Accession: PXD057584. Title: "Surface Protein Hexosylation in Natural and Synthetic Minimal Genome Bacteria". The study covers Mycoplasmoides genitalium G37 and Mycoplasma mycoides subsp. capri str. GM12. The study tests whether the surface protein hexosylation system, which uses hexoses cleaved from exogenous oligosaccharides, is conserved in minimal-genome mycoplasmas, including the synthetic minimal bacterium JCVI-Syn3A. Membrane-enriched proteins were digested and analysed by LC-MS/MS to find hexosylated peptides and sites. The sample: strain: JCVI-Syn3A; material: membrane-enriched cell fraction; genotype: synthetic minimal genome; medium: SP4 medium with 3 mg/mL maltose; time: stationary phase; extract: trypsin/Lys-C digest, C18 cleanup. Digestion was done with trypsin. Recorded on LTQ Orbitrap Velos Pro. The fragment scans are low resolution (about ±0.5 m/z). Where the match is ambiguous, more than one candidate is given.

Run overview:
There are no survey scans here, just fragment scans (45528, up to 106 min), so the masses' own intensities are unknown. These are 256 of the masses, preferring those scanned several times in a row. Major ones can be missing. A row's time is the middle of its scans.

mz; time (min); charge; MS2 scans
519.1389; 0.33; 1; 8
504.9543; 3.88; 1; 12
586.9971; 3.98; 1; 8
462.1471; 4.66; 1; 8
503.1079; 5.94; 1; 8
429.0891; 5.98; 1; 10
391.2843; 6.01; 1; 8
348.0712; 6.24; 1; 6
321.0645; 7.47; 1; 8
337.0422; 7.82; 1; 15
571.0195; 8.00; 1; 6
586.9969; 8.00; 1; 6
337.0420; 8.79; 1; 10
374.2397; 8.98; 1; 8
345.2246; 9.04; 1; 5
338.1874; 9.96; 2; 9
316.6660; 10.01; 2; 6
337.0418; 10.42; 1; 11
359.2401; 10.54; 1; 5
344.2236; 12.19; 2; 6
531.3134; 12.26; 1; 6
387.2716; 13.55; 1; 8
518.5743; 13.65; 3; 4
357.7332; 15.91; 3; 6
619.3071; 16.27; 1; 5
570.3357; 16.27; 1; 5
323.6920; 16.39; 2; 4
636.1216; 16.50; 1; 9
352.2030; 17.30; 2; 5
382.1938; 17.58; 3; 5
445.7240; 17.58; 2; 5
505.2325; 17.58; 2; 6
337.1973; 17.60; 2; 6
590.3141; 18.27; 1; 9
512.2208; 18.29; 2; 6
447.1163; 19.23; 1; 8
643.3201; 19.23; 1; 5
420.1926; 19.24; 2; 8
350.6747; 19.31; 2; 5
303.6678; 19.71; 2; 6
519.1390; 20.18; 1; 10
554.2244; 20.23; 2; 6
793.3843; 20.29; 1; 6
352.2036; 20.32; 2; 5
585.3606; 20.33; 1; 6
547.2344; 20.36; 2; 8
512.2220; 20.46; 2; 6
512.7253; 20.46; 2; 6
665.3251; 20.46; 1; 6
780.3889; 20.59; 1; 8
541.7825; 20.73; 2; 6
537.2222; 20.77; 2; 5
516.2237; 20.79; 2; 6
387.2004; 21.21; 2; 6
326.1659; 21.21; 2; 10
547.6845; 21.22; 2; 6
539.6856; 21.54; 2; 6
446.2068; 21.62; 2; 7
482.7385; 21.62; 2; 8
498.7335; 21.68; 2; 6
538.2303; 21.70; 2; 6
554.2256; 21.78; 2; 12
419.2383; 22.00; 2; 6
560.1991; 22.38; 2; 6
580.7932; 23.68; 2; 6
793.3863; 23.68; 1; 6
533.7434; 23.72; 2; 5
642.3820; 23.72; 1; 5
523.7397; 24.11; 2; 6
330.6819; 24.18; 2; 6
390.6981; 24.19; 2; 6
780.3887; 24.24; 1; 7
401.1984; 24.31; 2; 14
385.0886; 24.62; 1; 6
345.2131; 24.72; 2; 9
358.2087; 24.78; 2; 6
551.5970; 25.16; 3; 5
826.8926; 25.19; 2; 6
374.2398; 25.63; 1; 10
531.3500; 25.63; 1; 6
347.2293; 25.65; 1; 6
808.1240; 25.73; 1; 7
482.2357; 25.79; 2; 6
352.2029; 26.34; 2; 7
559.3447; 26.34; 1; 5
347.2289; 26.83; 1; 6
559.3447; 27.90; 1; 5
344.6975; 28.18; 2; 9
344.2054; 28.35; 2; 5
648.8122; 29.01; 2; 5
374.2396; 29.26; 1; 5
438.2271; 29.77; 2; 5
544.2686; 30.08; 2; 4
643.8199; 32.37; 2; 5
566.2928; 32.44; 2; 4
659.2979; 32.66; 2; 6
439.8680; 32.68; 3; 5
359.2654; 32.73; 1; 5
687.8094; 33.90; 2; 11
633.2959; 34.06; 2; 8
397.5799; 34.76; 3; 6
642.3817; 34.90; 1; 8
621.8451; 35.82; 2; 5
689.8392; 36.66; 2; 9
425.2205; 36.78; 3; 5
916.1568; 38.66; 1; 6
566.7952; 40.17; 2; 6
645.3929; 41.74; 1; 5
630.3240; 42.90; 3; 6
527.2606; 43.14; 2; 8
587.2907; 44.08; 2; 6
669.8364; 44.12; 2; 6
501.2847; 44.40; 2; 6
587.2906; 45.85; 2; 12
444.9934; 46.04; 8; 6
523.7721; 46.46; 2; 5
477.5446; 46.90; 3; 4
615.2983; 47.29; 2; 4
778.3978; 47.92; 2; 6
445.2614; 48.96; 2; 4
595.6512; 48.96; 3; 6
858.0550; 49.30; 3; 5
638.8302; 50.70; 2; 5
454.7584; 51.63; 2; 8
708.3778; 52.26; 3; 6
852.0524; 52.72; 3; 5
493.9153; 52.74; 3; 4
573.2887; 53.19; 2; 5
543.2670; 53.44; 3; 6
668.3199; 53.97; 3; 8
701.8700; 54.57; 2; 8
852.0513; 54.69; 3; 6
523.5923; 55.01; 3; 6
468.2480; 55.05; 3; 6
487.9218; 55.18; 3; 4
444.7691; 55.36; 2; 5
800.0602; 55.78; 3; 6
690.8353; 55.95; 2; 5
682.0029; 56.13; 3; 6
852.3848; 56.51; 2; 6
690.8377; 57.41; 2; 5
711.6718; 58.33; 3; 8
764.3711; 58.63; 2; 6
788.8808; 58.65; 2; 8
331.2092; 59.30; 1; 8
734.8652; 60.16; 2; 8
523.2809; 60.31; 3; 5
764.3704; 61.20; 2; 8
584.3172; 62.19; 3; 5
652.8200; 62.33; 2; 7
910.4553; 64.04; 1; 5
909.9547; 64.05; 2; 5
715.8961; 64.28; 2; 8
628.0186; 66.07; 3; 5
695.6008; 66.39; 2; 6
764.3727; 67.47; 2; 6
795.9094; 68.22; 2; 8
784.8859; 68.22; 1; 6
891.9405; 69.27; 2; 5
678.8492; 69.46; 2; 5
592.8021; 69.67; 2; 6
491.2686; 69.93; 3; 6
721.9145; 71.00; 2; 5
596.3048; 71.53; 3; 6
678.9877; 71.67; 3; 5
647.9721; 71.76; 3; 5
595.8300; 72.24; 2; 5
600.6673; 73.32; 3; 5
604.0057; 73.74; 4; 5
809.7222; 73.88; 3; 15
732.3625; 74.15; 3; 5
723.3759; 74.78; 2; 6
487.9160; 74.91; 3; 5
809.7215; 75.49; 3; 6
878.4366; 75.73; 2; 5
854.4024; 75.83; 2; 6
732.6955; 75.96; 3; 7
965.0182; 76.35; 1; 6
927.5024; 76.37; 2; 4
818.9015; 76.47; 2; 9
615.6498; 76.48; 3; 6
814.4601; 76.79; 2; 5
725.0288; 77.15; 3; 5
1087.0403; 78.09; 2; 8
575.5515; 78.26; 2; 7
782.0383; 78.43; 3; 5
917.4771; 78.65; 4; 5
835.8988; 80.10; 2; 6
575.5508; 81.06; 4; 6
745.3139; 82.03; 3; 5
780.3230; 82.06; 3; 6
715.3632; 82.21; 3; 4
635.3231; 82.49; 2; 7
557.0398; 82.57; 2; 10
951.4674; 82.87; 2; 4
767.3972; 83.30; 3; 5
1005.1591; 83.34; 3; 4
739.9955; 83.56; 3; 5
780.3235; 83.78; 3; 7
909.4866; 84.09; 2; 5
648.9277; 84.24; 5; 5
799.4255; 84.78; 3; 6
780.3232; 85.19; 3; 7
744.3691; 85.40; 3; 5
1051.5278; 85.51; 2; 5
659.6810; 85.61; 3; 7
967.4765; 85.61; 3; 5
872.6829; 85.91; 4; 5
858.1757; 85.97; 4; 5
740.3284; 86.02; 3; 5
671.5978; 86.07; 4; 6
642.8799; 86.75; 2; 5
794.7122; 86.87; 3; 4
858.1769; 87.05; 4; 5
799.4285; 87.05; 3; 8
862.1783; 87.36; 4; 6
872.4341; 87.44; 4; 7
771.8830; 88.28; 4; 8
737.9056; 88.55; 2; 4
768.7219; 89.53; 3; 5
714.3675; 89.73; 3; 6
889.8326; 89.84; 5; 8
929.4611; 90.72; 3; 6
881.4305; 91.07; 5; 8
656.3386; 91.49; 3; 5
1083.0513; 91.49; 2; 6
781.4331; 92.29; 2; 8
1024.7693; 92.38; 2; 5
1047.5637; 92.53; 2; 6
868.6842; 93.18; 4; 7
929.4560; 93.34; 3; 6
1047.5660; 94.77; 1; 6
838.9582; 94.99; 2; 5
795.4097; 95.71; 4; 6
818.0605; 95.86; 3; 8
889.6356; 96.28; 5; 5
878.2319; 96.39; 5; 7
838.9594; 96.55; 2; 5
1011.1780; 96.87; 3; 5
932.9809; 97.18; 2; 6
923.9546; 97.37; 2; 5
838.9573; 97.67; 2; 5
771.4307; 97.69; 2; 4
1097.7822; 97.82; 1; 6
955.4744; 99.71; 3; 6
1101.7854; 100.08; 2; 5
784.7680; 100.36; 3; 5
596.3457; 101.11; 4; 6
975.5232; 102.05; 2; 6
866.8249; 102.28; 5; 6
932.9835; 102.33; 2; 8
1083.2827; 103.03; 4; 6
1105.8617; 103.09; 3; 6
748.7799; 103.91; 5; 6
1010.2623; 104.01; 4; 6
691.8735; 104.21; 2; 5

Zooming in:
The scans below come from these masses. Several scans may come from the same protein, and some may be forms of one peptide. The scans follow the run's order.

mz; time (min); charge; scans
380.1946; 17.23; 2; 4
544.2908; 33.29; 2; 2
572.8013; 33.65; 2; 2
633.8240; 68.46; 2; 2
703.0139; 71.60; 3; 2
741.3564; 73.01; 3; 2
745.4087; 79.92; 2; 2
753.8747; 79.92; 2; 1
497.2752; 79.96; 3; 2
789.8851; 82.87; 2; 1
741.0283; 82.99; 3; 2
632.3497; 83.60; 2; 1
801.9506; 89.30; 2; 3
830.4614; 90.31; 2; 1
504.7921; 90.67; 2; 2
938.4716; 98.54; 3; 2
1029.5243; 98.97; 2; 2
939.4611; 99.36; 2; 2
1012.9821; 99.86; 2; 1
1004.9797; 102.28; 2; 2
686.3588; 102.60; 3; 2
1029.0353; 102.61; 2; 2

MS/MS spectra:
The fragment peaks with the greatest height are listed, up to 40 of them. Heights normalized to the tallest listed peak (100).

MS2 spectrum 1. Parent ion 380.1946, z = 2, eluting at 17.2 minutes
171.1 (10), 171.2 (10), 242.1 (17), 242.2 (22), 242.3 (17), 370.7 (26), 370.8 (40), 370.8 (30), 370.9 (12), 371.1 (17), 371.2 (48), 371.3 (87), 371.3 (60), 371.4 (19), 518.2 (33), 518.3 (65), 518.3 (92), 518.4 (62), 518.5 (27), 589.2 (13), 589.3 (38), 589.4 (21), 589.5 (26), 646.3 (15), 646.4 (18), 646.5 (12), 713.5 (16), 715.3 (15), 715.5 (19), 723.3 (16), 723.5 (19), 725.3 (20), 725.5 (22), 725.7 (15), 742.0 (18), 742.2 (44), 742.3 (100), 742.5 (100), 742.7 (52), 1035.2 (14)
Assigned peaks:
y5: 518.3
y6: 589.3
y7: 646.4
b2: 171.1
b3: 242.2
precursor-H2O²⁺: 371.3
Matches:
1) LGAPGC(+57.02)GK [0.65]
From: Adenylate kinase (adk, Q6MSP5, Mycoplasma mycoides), if the peptide is right

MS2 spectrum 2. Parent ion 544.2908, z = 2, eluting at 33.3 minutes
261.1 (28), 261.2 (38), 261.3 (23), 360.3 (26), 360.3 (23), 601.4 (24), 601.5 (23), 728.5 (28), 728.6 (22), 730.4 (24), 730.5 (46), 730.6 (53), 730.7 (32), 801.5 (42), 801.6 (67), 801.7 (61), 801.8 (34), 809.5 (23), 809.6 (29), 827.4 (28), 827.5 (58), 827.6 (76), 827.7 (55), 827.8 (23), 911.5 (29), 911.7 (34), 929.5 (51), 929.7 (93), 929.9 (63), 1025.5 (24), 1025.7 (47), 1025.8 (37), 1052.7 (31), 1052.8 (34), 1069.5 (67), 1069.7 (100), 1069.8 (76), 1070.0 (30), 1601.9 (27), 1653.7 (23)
Assigned peaks:
y2: 261.2
y3: 360.3
y5: 601.4
y6: 730.6
y7: 801.6
y8: 929.7
b7: 728.5
b8: 827.6
b8-H2O: 809.6
Matches:
1) GTQAEQLVNK [0.90]
From: Adenylate kinase (adk, Q6MSP5, Mycoplasma mycoides)

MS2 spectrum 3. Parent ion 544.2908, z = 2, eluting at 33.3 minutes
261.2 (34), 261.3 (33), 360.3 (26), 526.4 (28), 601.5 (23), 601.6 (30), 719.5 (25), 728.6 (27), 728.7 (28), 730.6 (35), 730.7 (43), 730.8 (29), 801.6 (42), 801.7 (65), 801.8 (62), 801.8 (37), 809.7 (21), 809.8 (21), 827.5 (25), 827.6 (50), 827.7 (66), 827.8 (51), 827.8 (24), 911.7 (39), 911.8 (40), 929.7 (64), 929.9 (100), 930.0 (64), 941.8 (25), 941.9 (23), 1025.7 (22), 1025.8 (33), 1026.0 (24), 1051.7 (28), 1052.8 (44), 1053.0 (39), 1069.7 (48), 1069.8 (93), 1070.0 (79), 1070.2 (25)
Same precursor as scan 2 and at about the same time. The peaks in common include that scan's b7, b8, y2, y3, y5, y6, y7 and y8.
Assigned peaks:
y2: 261.2
y3: 360.3
y5: 601.6
y6: 730.7
y7: 801.7
y8: 929.9
b7: 728.7
b8: 827.7
b9: 941.8
b8-H2O: 809.7
Matches:
1) GTQAEQLVNK [0.99]
From: Adenylate kinase (adk, Q6MSP5, Mycoplasma mycoides)

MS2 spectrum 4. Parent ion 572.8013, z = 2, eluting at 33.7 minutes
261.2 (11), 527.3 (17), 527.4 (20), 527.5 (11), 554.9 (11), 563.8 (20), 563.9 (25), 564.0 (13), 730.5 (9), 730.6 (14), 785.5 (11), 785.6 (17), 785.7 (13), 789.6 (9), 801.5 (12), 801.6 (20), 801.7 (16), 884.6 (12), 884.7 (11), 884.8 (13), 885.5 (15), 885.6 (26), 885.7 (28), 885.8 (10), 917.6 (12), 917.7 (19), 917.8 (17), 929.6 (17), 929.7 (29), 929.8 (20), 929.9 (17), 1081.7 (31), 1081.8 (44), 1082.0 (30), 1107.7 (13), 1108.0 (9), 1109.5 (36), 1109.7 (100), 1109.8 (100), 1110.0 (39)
Assigned peaks: -
Matches: none found

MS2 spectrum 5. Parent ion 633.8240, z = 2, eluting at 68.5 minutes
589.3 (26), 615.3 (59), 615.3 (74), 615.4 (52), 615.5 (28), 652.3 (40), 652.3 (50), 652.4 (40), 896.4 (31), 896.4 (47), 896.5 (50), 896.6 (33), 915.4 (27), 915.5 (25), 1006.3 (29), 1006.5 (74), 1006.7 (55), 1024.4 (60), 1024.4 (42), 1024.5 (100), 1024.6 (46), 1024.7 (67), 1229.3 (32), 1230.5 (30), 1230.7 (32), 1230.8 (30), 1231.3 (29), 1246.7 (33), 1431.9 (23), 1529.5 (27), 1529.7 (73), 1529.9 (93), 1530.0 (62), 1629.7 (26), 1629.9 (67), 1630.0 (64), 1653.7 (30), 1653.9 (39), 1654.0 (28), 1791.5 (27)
Assigned peaks:
y5: 652.3
y7: 896.5
y8: 1024.5
b5: 615.3
b8: 1006.5
Matches:
1) LEQMLDLYNK [0.70]
From: Adenylate kinase (adk, Q6MSP5, Mycoplasma mycoides), if the peptide is right

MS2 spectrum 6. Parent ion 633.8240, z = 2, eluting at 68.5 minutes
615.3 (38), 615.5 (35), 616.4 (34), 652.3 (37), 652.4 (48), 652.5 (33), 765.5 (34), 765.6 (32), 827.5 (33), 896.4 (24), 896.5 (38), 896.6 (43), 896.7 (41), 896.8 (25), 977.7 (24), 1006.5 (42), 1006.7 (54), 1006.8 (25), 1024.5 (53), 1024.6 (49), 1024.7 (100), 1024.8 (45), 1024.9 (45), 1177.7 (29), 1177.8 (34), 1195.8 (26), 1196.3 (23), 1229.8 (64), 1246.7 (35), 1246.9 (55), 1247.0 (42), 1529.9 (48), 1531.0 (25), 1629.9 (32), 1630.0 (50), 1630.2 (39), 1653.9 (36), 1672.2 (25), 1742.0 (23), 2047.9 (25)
Assigned peaks:
y5: 652.4
y6: 765.5
y7: 896.6
y8: 1024.7
b5: 615.3
b8: 1006.7
Matches:
1) LEQMLDLYNK [0.90]
From: Adenylate kinase (adk, Q6MSP5, Mycoplasma mycoides)

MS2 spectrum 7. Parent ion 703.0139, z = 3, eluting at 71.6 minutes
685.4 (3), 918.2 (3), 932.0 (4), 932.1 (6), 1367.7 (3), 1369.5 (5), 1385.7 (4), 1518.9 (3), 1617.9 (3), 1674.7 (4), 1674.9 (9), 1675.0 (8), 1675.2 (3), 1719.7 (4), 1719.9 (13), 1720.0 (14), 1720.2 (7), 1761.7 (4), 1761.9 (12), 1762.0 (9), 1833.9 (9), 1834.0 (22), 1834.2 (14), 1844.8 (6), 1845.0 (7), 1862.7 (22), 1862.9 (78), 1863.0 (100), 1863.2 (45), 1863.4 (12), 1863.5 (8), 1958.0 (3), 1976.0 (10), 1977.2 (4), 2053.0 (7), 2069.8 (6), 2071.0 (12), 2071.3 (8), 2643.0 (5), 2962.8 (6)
Assigned peaks:
y12: 1518.9
y13: 1617.9
y14: 1674.9
y15: 1761.9
y16: 1863.0
y16²⁺: 932.1
y17: 1976.0
y16-H2O: 1845.0
y17-H2O: 1958.0
b7-H2O: 685.4
y17 13C: 1977.2
Matches:
1) MITSGVNNLYNHYPQIDK [0.55]
From: DAK2 domain fusion YloV family protein (TS59_0528, A0AAE2JSV3, Mycoplasma mycoides), if the peptide is right

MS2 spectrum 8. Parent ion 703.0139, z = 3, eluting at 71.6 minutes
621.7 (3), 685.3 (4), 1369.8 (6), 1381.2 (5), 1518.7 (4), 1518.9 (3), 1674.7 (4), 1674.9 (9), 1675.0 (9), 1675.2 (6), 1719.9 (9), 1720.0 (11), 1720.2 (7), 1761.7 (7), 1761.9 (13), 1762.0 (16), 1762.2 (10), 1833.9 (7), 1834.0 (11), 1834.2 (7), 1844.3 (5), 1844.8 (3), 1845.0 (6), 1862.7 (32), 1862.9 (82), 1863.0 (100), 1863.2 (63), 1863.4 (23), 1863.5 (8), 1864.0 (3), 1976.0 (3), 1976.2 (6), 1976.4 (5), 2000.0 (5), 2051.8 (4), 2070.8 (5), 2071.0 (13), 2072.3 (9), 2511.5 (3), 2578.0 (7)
Assigned peaks:
y12: 1518.7
y14: 1675.0
y15: 1762.0
y16: 1863.0
y17: 1976.2
b7-H2O: 685.3
Matches:
1) MITSGVNNLYNHYPQIDK [0.40]
From: DAK2 domain fusion YloV family protein (TS59_0528, A0AAE2JSV3, Mycoplasma mycoides), if the peptide is right

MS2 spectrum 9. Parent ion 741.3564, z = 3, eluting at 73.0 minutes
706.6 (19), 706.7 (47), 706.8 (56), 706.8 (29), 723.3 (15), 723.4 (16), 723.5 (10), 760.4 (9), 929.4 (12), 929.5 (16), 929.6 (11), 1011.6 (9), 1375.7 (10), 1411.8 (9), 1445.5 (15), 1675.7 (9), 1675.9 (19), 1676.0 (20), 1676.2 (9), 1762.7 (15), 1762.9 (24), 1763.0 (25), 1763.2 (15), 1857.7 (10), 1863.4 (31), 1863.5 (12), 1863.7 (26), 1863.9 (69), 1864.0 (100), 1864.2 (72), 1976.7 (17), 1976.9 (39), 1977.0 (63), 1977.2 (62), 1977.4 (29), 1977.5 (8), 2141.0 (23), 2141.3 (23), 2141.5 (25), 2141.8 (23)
Assigned peaks:
y12²⁺: 760.4
y14: 1676.0
y15: 1763.0
y16: 1864.0
y17: 1977.0
Matches:
1) NMITSGVNNLYNHYPQ(+0.98)IDK [0.10]
2) NMITSGVNN(+0.98)LYNHYPQIDK [0.10]
3) NMITSGVNNLYN(+0.98)HYPQIDK [0.05]
4) NMITSGVN(+0.98)NLYNHYPQIDK [0.05]
From: DAK2 domain fusion YloV family protein (TS59_0528, A0AAE2JSV3, Mycoplasma mycoides), if the peptide is right

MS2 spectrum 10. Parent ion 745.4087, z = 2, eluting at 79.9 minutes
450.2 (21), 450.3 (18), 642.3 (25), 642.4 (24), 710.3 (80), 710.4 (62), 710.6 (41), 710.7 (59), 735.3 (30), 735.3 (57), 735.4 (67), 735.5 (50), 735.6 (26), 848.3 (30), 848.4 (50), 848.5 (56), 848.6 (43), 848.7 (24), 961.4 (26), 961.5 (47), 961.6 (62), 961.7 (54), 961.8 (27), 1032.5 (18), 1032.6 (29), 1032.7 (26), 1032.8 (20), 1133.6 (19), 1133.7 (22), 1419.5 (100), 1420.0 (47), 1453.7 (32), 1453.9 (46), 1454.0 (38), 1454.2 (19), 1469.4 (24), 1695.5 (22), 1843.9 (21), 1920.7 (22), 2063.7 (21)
Assigned peaks:
y4: 450.2
y7: 735.4
y8: 848.5
y9: 961.6
y10: 1032.6
y11: 1133.7
b6: 642.3
Matches:
1) INETAIISVVSSEK [0.90]
From: DAK2 domain fusion YloV family protein (TS59_0528, A0AAE2JSV3, Mycoplasma mycoides)

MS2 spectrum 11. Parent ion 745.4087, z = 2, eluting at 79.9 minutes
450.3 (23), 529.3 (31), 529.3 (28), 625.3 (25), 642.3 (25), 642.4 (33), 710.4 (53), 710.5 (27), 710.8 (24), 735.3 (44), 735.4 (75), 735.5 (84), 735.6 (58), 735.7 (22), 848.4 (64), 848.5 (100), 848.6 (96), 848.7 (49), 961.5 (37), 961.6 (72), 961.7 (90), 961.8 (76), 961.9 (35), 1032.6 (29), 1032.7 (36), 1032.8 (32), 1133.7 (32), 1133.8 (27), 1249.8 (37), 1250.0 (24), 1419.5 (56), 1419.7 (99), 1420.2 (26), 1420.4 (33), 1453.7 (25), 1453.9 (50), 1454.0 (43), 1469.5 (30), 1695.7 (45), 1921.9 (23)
Same precursor as scan 10 and at about the same time. Recurring here: that scan's b6, y4, y7, y8, y9, y10 and y11.
Assigned peaks:
y4: 450.3
y7: 735.5
y8: 848.5
y9: 961.7
y10: 1032.7
y11: 1133.7
b5: 529.3
b6: 642.4
b6-NH3: 625.3
Matches:
1) INETAIISVVSSEK [0.90]
From: DAK2 domain fusion YloV family protein (TS59_0528, A0AAE2JSV3, Mycoplasma mycoides)

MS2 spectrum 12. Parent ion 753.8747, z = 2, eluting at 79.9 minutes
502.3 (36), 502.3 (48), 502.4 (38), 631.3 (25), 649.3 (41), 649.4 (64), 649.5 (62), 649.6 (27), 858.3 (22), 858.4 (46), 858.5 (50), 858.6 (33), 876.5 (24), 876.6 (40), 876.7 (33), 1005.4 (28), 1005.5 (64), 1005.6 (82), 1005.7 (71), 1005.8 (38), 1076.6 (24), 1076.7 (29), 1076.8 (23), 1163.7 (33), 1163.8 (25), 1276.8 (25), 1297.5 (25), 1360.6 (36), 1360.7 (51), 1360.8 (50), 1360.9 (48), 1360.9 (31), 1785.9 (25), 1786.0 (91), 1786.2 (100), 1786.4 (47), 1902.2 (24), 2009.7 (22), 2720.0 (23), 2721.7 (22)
Assigned peaks:
y5: 649.4
y7: 876.6
y8: 1005.7
y9: 1076.7
y10: 1163.7
y11: 1276.8
b6: 631.3
b8: 858.5
b12: 1360.7
b5 or y4: 502.3
Matches:
1) DDLSAEQVFNQIK [0.99]
From: Adenylate kinase (adk, Q6MSP5, Mycoplasma mycoides)

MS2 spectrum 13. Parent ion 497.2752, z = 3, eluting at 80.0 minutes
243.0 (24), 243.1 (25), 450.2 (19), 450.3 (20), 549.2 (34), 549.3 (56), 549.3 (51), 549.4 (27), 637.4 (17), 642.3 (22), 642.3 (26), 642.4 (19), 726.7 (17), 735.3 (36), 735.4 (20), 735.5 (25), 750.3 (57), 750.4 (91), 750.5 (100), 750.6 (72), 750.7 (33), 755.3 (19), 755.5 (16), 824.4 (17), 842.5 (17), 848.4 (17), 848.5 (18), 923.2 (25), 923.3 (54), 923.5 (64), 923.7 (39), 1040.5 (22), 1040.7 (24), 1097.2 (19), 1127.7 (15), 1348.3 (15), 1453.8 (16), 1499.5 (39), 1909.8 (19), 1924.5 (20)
The same neutral mass as scan 10, in a different charge state and at about the same time. The peaks in common include that scan's b6, y4, y7 and y8.
Assigned peaks:
y4: 450.3
y5: 549.3
y7: 735.3
y8: 848.5
b6: 642.3
b7: 755.3
b8: 842.5
b10: 1040.7
b11: 1127.7
b8-H2O: 824.4
b9-H2O: 923.5
Matches:
1) INETAIISVVSSEK [0.90]
From: DAK2 domain fusion YloV family protein (TS59_0528, A0AAE2JSV3, Mycoplasma mycoides)

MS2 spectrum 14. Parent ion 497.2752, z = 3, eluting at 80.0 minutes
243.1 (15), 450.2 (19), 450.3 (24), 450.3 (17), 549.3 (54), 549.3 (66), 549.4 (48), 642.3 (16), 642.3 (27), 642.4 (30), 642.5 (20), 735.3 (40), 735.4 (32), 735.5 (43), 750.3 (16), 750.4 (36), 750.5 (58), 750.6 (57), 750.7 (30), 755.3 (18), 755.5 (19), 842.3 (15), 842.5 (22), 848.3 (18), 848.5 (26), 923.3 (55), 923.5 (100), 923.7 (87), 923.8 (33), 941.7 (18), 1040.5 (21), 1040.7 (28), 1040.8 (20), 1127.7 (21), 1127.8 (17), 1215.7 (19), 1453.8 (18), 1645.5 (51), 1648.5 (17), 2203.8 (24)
Same precursor as scan 13 and at about the same time. Recurring here: that scan's b7, b8, b10, b11, y4, y5, y7 and y8.
Assigned peaks:
y4: 450.3
y5: 549.3
y7: 735.5
y8: 848.5
b6: 642.4
b7: 755.5
b8: 842.5
b9: 941.7
b10: 1040.7
b11: 1127.7
b9-H2O: 923.5
Matches:
1) INETAIISVVSSEK [0.90]
From: DAK2 domain fusion YloV family protein (TS59_0528, A0AAE2JSV3, Mycoplasma mycoides)

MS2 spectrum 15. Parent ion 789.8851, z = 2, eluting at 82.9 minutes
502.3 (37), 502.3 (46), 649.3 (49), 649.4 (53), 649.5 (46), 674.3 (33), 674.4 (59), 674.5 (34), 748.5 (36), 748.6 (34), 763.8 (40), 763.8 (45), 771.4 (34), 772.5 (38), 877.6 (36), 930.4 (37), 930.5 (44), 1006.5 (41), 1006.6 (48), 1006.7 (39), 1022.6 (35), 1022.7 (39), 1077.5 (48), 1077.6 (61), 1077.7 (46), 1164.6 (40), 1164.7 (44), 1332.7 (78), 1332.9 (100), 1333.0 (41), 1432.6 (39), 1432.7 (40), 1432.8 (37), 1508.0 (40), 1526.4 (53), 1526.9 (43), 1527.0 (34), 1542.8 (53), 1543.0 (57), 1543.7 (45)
Relative to scan 12, this peptide measures about 72.02 Da heavier. Recurring here: scan 12's y5. Shifted by that mass: that scan's b8 to 930.5 (b9 here), b12 to 1432.7 (b13 here), y8 to 1077.6 (y9 here).
Assigned peaks:
y5: 649.4
y6: 748.5
y7: 877.6
y8: 1006.6
y9: 1077.6
y10: 1164.7
y13: 1508.0
b9: 930.5
b13: 1432.7
b5 or y4: 502.3
Matches:
1) ADDLSAEQ(+0.98)VFNQIK [0.99]
From: Adenylate kinase (adk, Q6MSP5, Mycoplasma mycoides)

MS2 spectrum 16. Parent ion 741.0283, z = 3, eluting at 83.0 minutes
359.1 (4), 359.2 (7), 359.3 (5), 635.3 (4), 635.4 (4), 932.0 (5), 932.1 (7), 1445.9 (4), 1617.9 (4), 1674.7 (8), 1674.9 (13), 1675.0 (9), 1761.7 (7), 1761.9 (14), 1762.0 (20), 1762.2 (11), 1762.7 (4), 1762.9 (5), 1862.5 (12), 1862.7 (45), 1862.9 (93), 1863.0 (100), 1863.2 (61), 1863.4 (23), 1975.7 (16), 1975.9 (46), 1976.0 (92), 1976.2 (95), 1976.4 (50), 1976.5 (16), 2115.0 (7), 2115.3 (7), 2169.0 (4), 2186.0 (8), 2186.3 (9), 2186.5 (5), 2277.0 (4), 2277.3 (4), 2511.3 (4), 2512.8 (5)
Assigned peaks:
y13: 1617.9
y14: 1674.9
y15: 1762.0
y16: 1863.0
y16²⁺: 932.1
y17: 1976.2
b3: 359.2
Matches:
1) NMITSGVNNLYNHYPQIDK [0.90]
From: DAK2 domain fusion YloV family protein (TS59_0528, A0AAE2JSV3, Mycoplasma mycoides)

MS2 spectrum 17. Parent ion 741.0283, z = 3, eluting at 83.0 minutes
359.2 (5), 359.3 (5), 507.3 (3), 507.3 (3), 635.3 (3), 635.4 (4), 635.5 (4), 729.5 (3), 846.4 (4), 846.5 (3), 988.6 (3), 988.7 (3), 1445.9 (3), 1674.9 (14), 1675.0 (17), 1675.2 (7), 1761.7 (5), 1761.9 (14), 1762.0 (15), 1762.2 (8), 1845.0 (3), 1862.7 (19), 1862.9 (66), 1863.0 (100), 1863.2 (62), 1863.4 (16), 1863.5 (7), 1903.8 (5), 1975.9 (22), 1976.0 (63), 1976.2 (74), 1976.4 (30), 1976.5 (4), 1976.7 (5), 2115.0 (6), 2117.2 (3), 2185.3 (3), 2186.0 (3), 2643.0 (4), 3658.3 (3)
The same precursor as scan 16 and at about the same time. The peaks in common include scan 16's b3, y14, y15, y16 and y17.
Assigned peaks:
y12³⁺: 507.3
y14: 1675.0
y15: 1762.0
y16: 1863.0
y17: 1976.2
y17²⁺: 988.6
b3: 359.3
y16-H2O: 1845.0
Matches:
1) NMITSGVNNLYNHYPQIDK [0.90]
From: DAK2 domain fusion YloV family protein (TS59_0528, A0AAE2JSV3, Mycoplasma mycoides)

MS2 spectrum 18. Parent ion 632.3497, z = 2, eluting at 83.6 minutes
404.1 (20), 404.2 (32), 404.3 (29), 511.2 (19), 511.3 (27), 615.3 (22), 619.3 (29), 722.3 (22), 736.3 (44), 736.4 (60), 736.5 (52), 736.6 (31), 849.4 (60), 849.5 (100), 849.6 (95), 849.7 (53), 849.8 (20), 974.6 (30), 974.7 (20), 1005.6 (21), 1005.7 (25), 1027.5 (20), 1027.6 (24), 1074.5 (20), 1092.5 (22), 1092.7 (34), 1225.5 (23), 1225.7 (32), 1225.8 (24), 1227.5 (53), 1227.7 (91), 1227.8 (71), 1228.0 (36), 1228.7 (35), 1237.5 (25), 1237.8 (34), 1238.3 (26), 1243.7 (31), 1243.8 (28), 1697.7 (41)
Assigned peaks:
y6: 736.4
y7: 849.5
y9: 1005.7
y10: 1092.7
b6-NH3: 511.3
Matches:
1) GNSGVIFSQ(+0.98)IIK [0.50]
From: DAK2 domain fusion YloV family protein (TS59_0528, A0AAE2JSV3, Mycoplasma mycoides), if the peptide is right

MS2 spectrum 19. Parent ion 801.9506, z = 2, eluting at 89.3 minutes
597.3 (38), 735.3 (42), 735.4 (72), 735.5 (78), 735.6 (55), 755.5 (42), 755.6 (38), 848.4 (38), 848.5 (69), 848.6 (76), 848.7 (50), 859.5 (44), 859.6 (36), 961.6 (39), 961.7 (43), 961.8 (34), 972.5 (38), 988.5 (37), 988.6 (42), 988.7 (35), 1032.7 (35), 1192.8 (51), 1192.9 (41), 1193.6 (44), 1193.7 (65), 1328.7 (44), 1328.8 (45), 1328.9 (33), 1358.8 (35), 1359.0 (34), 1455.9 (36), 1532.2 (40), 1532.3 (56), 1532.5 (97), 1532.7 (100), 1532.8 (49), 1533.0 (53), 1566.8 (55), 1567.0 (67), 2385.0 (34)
Compared with scan 13, the neutral mass is about 113.08 Da heavier. The peaks in common include that scan's y7 and y8. Moved by the same mass: that scan's b6 to 755.5 (b7 here).
Assigned peaks:
y7: 735.5
y8: 848.6
y9: 961.7
y10: 1032.7
b7: 755.5
Matches:
1) LINETAIISVVSSEK [0.90]
From: DAK2 domain fusion YloV family protein (TS59_0528, A0AAE2JSV3, Mycoplasma mycoides)

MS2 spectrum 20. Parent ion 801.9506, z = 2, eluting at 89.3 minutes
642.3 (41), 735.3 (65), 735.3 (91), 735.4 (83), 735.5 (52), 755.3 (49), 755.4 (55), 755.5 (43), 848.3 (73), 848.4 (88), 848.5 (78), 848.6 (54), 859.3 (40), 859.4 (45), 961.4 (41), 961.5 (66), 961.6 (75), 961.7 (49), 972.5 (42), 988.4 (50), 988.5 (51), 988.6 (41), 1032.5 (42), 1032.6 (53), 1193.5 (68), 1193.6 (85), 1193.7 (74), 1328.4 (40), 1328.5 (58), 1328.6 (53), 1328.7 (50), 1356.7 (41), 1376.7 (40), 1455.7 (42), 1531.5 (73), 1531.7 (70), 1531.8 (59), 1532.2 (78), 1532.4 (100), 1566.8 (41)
Same precursor as scan 19 and at about the same time. Shared peaks include that scan's b7, y7, y8, y9 and y10.
Assigned peaks:
y7: 735.3
y8: 848.4
y9: 961.6
y10: 1032.6
y13: 1376.7
b6: 642.3
b7: 755.4
Matches:
1) LINETAIISVVSSEK [0.90]
From: DAK2 domain fusion YloV family protein (TS59_0528, A0AAE2JSV3, Mycoplasma mycoides)

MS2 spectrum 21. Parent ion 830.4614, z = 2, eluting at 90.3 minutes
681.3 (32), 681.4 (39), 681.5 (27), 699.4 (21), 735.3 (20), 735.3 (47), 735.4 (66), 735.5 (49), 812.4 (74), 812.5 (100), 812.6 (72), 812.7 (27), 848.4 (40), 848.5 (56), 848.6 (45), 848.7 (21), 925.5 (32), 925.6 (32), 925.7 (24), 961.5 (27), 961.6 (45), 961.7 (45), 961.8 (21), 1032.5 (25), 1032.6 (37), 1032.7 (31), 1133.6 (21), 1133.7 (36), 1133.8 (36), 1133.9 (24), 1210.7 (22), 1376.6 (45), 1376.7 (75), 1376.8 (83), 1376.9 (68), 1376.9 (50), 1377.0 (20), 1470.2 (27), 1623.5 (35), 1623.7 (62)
Compared with scan 19, this peptide measures about 57.02 Da heavier. Recurring here: scan 19's y7, y8, y9 and y10. Shifted by that mass: that scan's b7 to 812.5.
Assigned peaks:
y7: 735.4
y8: 848.5
y9: 961.6
y10: 1032.6
y11: 1133.8
y13: 1376.8
b6: 699.4
b7: 812.5
b8: 925.5
b11: 1210.7
b6-H2O: 681.4
Matches:
1) (+57.02)-LINETAIISVVSSEK [0.60]
From: DAK2 domain fusion YloV family protein (TS59_0528, A0AAE2JSV3, Mycoplasma mycoides), if the peptide is right

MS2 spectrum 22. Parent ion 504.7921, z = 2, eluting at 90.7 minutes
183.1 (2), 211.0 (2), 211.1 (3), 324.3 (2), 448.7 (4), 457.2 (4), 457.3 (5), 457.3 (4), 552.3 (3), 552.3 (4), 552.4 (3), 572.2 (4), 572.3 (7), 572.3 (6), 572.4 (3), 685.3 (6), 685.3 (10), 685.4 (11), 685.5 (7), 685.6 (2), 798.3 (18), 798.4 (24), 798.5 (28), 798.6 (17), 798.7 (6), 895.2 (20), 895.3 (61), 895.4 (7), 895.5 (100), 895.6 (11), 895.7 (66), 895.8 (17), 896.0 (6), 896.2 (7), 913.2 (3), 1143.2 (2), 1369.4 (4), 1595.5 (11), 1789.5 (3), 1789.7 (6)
Assigned peaks:
y3: 457.3
y4: 572.3
y5: 685.4
y6: 798.5
y7: 895.5
b2: 211.1
b3: 324.3
b5: 552.3
a2: 183.1
Matches:
1) LPLIDYFK [0.99]
From: Adenylate kinase (adk, Q6MSP5, Mycoplasma mycoides)

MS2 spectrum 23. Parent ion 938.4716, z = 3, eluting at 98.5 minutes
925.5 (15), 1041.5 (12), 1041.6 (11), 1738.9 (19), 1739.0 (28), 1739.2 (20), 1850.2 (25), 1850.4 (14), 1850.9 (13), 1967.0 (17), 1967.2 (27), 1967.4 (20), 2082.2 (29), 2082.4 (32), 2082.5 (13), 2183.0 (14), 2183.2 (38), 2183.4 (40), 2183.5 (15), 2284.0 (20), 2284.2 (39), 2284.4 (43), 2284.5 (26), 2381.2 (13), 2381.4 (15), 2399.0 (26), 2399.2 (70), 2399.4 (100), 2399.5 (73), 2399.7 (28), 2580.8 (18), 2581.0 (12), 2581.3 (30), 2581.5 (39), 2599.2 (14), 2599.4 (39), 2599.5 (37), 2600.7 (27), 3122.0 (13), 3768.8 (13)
Assigned peaks:
y14: 1739.0
y16: 1967.2
y17: 2082.4
y17²⁺: 1041.5
y18: 2183.4
y19: 2284.4
y20: 2399.4
y22: 2599.4
y15-H2O: 1850.2
y15-H2O²⁺: 925.5
y20-H2O: 2381.4
Matches:
1) ITSIDTTDVEPTFYTVNQIHSYLR [0.90]
From: Aspartyl/glutamyl-tRNA(Asn/Gln) amidotransferase, C subunit (gatC, A0AAE2JTX9, Mycoplasma mycoides)

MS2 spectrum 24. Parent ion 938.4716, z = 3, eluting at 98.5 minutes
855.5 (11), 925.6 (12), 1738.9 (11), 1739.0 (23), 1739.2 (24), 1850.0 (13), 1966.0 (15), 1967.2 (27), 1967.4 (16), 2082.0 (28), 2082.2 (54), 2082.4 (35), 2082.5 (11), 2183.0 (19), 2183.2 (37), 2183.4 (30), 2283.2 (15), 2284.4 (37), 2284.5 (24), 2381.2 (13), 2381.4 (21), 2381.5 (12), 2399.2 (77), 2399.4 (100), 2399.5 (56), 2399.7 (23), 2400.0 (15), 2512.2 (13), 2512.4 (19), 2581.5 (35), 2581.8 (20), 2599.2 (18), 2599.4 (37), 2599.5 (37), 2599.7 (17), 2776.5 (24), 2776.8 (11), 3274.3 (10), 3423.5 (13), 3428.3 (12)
The same precursor as scan 23 and at about the same time. Shared peaks include scan 23's y14, y16, y17, y18, y19, y20 and y22.
Assigned peaks:
y14: 1739.2
y16: 1967.2
y17: 2082.2
y18: 2183.2
y19: 2284.4
y20: 2399.4
y21: 2512.4
y22: 2599.4
y15-H2O: 1850.0
y15-H2O²⁺: 925.6
y20-H2O: 2381.4
Matches:
1) ITSIDTTDVEPTFYTVNQIHSYLR [0.90]
From: Aspartyl/glutamyl-tRNA(Asn/Gln) amidotransferase, C subunit (gatC, A0AAE2JTX9, Mycoplasma mycoides)

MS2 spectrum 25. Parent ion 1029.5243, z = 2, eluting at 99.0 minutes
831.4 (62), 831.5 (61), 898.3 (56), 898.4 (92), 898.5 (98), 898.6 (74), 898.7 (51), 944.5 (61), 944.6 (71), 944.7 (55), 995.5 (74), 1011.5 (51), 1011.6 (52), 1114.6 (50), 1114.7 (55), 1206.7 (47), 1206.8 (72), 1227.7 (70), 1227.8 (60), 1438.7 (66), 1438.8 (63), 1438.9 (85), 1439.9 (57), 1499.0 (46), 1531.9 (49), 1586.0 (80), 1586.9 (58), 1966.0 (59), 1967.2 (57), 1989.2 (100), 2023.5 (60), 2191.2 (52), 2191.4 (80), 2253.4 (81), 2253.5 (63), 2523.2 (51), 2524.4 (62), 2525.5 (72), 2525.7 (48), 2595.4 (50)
Assigned peaks:
y7: 831.4
y8: 944.6
y10: 1206.8
y12: 1499.0
b9: 1114.7
b10: 1227.7
b12-H2O: 1438.9
b12-H2O 13C: 1439.9
Matches:
1) FLEGIEYYVLNDQIVN(+0.98)K [0.25]
2) FLEGIEYYVLNDQ(+0.98)IVNK [0.20]
3) FLEGIEYYVLN(+0.98)DQIVNK [0.10]
From: DAK2 domain fusion YloV family protein (TS59_0528, A0AAE2JSV3, Mycoplasma mycoides), if the peptide is right

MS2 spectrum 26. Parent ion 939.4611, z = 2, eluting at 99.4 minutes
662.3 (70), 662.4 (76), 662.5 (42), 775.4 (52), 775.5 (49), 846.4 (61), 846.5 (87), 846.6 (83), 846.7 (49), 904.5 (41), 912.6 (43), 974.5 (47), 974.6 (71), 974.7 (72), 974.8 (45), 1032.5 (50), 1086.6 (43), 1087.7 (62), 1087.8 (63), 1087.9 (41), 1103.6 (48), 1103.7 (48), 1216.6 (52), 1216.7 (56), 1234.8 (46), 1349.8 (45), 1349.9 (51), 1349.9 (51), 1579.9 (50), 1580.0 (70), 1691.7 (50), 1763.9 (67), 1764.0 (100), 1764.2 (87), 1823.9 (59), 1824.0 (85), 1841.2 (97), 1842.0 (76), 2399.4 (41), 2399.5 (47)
Assigned peaks:
y6: 662.4
y7: 775.4
y8: 846.5
y9: 974.7
y10: 1087.8
y11: 1234.8
y12: 1349.9
y14: 1580.0
y16: 1764.0
b8: 904.5
b9: 1032.5
b10: 1103.6
b11: 1216.7
Matches:
1) NPSTEDFLQAIETVDAK [0.99]
From: DAK2 domain fusion YloV family protein (TS59_0528, A0AAE2JSV3, Mycoplasma mycoides)

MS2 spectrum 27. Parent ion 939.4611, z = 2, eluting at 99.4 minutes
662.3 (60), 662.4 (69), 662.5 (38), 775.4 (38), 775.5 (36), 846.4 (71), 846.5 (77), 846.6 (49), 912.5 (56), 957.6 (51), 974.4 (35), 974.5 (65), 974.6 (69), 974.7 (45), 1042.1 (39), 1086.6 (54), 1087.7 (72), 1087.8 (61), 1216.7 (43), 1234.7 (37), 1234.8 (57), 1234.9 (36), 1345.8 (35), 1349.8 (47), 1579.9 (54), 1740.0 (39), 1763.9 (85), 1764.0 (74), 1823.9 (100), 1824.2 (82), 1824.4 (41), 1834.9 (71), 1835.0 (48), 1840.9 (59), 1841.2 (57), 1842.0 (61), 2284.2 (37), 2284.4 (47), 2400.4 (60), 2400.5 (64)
Same precursor as scan 26 and at about the same time. The peaks in common include scan 26's y7, y8, y9, y10, y11, y12, y14 and y16.
Assigned peaks:
y6: 662.4
y7: 775.4
y8: 846.5
y9: 974.6
y10: 1087.7
y11: 1234.8
y12: 1349.8
y14: 1579.9
y16: 1763.9
b11: 1216.7
b12: 1345.8
Matches:
1) NPSTEDFLQAIETVDAK [0.99]
From: DAK2 domain fusion YloV family protein (TS59_0528, A0AAE2JSV3, Mycoplasma mycoides)

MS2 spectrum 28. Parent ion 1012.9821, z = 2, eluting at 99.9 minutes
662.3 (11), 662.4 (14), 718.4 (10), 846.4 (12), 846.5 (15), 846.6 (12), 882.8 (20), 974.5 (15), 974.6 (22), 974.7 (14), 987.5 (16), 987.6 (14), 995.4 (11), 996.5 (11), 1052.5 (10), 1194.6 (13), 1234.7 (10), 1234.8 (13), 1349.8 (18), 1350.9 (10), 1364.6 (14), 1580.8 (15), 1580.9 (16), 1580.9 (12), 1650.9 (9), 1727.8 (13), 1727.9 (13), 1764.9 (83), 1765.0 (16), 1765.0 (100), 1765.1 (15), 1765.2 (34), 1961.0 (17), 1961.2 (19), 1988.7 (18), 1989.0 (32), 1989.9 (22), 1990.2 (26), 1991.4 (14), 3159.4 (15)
Relative to scan 26, the neutral mass is about 147.04 Da heavier. Shared peaks include that scan's y6, y8, y9, y11 and y12.
Assigned peaks:
y6: 662.4
y8: 846.5
y9: 974.6
y11: 1234.8
y12: 1349.8
y16²⁺: 882.8
y12 13C: 1350.9
Matches:
1) M(+15.99)NPSTEDFLQAIETVDAK [0.90]
From: DAK2 domain fusion YloV family protein (TS59_0528, A0AAE2JSV3, Mycoplasma mycoides)

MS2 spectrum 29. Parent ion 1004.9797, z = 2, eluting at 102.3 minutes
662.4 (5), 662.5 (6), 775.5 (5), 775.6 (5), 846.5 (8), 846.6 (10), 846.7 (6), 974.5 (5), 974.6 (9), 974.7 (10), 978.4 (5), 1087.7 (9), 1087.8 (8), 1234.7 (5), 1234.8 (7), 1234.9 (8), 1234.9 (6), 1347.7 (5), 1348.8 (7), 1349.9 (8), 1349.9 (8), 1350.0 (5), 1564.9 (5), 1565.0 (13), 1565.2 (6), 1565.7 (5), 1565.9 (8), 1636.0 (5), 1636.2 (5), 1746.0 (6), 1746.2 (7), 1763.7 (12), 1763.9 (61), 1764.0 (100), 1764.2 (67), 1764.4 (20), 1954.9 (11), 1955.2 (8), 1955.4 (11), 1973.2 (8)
Relative to scan 28, this peptide measures about 16.00 Da lighter. Recurring here: that scan's y6, y8, y9, y11 and y12.
Assigned peaks:
y6: 662.5
y8: 846.6
y9: 974.7
y10: 1087.7
y11: 1234.9
y12: 1349.9
y16: 1764.0
b12: 1347.7
y16-H2O: 1746.2
Matches:
1) MNPSTEDFLQAIETVDAK [0.90]
From: DAK2 domain fusion YloV family protein (TS59_0528, A0AAE2JSV3, Mycoplasma mycoides)

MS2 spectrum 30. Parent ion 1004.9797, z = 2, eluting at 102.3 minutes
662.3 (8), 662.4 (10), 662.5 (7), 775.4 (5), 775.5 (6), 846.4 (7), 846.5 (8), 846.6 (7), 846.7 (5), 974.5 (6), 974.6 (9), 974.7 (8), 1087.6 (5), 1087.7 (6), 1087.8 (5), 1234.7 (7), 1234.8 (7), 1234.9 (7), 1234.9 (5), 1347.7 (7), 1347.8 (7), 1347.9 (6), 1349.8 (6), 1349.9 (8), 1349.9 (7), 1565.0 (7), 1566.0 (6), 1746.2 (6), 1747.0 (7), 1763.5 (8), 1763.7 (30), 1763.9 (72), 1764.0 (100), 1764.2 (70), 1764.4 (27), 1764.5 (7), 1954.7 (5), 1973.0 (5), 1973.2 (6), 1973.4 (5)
Same precursor as scan 29 and at about the same time. The peaks in common include that scan's b12, y6, y8, y9, y10, y11, y12 and y16.
Assigned peaks:
y6: 662.4
y8: 846.5
y9: 974.6
y10: 1087.7
y11: 1234.9
y12: 1349.9
y16: 1764.0
b12: 1347.8
y16-H2O: 1746.2
Matches:
1) MNPSTEDFLQAIETVDAK [0.90]
From: DAK2 domain fusion YloV family protein (TS59_0528, A0AAE2JSV3, Mycoplasma mycoides)

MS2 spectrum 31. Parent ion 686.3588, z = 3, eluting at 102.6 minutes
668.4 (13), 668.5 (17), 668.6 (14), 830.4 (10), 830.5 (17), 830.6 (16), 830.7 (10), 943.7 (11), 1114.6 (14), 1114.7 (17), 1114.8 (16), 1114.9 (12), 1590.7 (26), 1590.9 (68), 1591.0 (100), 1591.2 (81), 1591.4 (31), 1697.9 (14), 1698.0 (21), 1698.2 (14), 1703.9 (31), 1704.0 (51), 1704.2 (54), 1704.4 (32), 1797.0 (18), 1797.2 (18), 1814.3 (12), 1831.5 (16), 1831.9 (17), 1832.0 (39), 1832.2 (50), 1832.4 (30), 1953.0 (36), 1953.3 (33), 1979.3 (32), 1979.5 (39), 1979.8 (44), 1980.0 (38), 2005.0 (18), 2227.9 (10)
Assigned peaks:
y7: 830.5
y8: 943.7
b9: 1114.7
b14: 1698.0
y15 or b15: 1797.0
Matches:
1) FLEGIEYYVLNDQIVNK [0.90]
From: DAK2 domain fusion YloV family protein (TS59_0528, A0AAE2JSV3, Mycoplasma mycoides)

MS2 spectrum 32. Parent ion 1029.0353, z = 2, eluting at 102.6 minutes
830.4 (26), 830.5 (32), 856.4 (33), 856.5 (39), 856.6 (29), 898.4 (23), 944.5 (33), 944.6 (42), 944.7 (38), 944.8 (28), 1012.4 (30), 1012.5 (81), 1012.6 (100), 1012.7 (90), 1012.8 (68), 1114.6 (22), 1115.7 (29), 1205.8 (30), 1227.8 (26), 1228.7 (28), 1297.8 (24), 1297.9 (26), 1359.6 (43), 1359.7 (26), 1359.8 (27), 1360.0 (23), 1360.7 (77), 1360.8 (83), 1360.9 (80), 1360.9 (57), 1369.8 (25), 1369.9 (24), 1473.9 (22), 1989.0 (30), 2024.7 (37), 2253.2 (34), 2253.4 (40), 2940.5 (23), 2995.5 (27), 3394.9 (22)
Assigned peaks:
y7: 830.5
y10: 1205.8
b9: 1114.6
b10: 1227.8
Matches:
1) FLEGIEYYVLNDQIVNK [0.60]
From: DAK2 domain fusion YloV family protein (TS59_0528, A0AAE2JSV3, Mycoplasma mycoides), if the peptide is right

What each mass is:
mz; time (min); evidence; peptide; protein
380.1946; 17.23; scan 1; LGAPGC(+57.02)GK (uncertain); adk, if the peptide is right
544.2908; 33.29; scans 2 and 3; GTQAEQLVNK; adk
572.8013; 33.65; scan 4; unknown; -
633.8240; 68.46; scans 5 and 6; LEQMLDLYNK; adk
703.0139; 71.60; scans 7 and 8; MITSGVNNLYNHYPQIDK (uncertain); DAK2 domain fusion YloV family protein (A0AAE2JSV3), if the peptide is right
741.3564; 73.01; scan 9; NMITSGVNNLYNHYPQ(+0.98)IDK (only a guess); DAK2 domain fusion YloV family protein (A0AAE2JSV3), if the peptide is right
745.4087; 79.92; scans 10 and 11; INETAIISVVSSEK; DAK2 domain fusion YloV family protein (A0AAE2JSV3)
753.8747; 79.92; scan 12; DDLSAEQVFNQIK; adk
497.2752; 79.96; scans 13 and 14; INETAIISVVSSEK; DAK2 domain fusion YloV family protein (A0AAE2JSV3)
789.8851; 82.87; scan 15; ADDLSAEQ(+0.98)VFNQIK; adk
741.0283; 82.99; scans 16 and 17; NMITSGVNNLYNHYPQIDK; DAK2 domain fusion YloV family protein (A0AAE2JSV3)
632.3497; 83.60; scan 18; GNSGVIFSQ(+0.98)IIK (uncertain); DAK2 domain fusion YloV family protein (A0AAE2JSV3), if the peptide is right
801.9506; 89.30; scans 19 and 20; LINETAIISVVSSEK; DAK2 domain fusion YloV family protein (A0AAE2JSV3)
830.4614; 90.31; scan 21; (+57.02)-LINETAIISVVSSEK (uncertain); DAK2 domain fusion YloV family protein (A0AAE2JSV3), if the peptide is right
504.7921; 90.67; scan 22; LPLIDYFK; adk
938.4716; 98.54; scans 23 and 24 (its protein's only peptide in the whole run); ITSIDTTDVEPTFYTVNQIHSYLR; gatC (rests on one peptide)
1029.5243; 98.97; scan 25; FLEGIEYYVLNDQIVN(+0.98)K (only a guess); DAK2 domain fusion YloV family protein (A0AAE2JSV3), if the peptide is right
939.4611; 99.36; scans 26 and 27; NPSTEDFLQAIETVDAK; DAK2 domain fusion YloV family protein (A0AAE2JSV3)
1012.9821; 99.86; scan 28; M(+15.99)NPSTEDFLQAIETVDAK; DAK2 domain fusion YloV family protein (A0AAE2JSV3)
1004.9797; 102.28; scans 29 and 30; MNPSTEDFLQAIETVDAK; DAK2 domain fusion YloV family protein (A0AAE2JSV3)
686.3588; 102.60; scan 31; FLEGIEYYVLNDQIVNK; DAK2 domain fusion YloV family protein (A0AAE2JSV3)
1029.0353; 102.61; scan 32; FLEGIEYYVLNDQIVNK (uncertain); DAK2 domain fusion YloV family protein (A0AAE2JSV3), if the peptide is right

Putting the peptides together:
- Scans 2, 3, 6, 12, 15 and 22: 5 peptides of Adenylate kinase (adk, Q6MSP5, Mycoplasma mycoides). These scans cover residues 14-23, 94-103, 178-185 and 195-208 of its 213 residues. Scans 1 and 5 may belong here too.
- Scans 10, 11, 13, 14, 16, 17, 19, 20, 26, 27, 28, 29, 30 and 31: 6 peptides of DAK2 domain fusion YloV family protein (TS59_0528, A0AAE2JSV3, Mycoplasma mycoides). These scans cover residues 9-27, 190-206, 327-341 and 362-379 of its 547 residues. Scans 7, 8, 9, 18, 21, 25 and 32 may belong here too.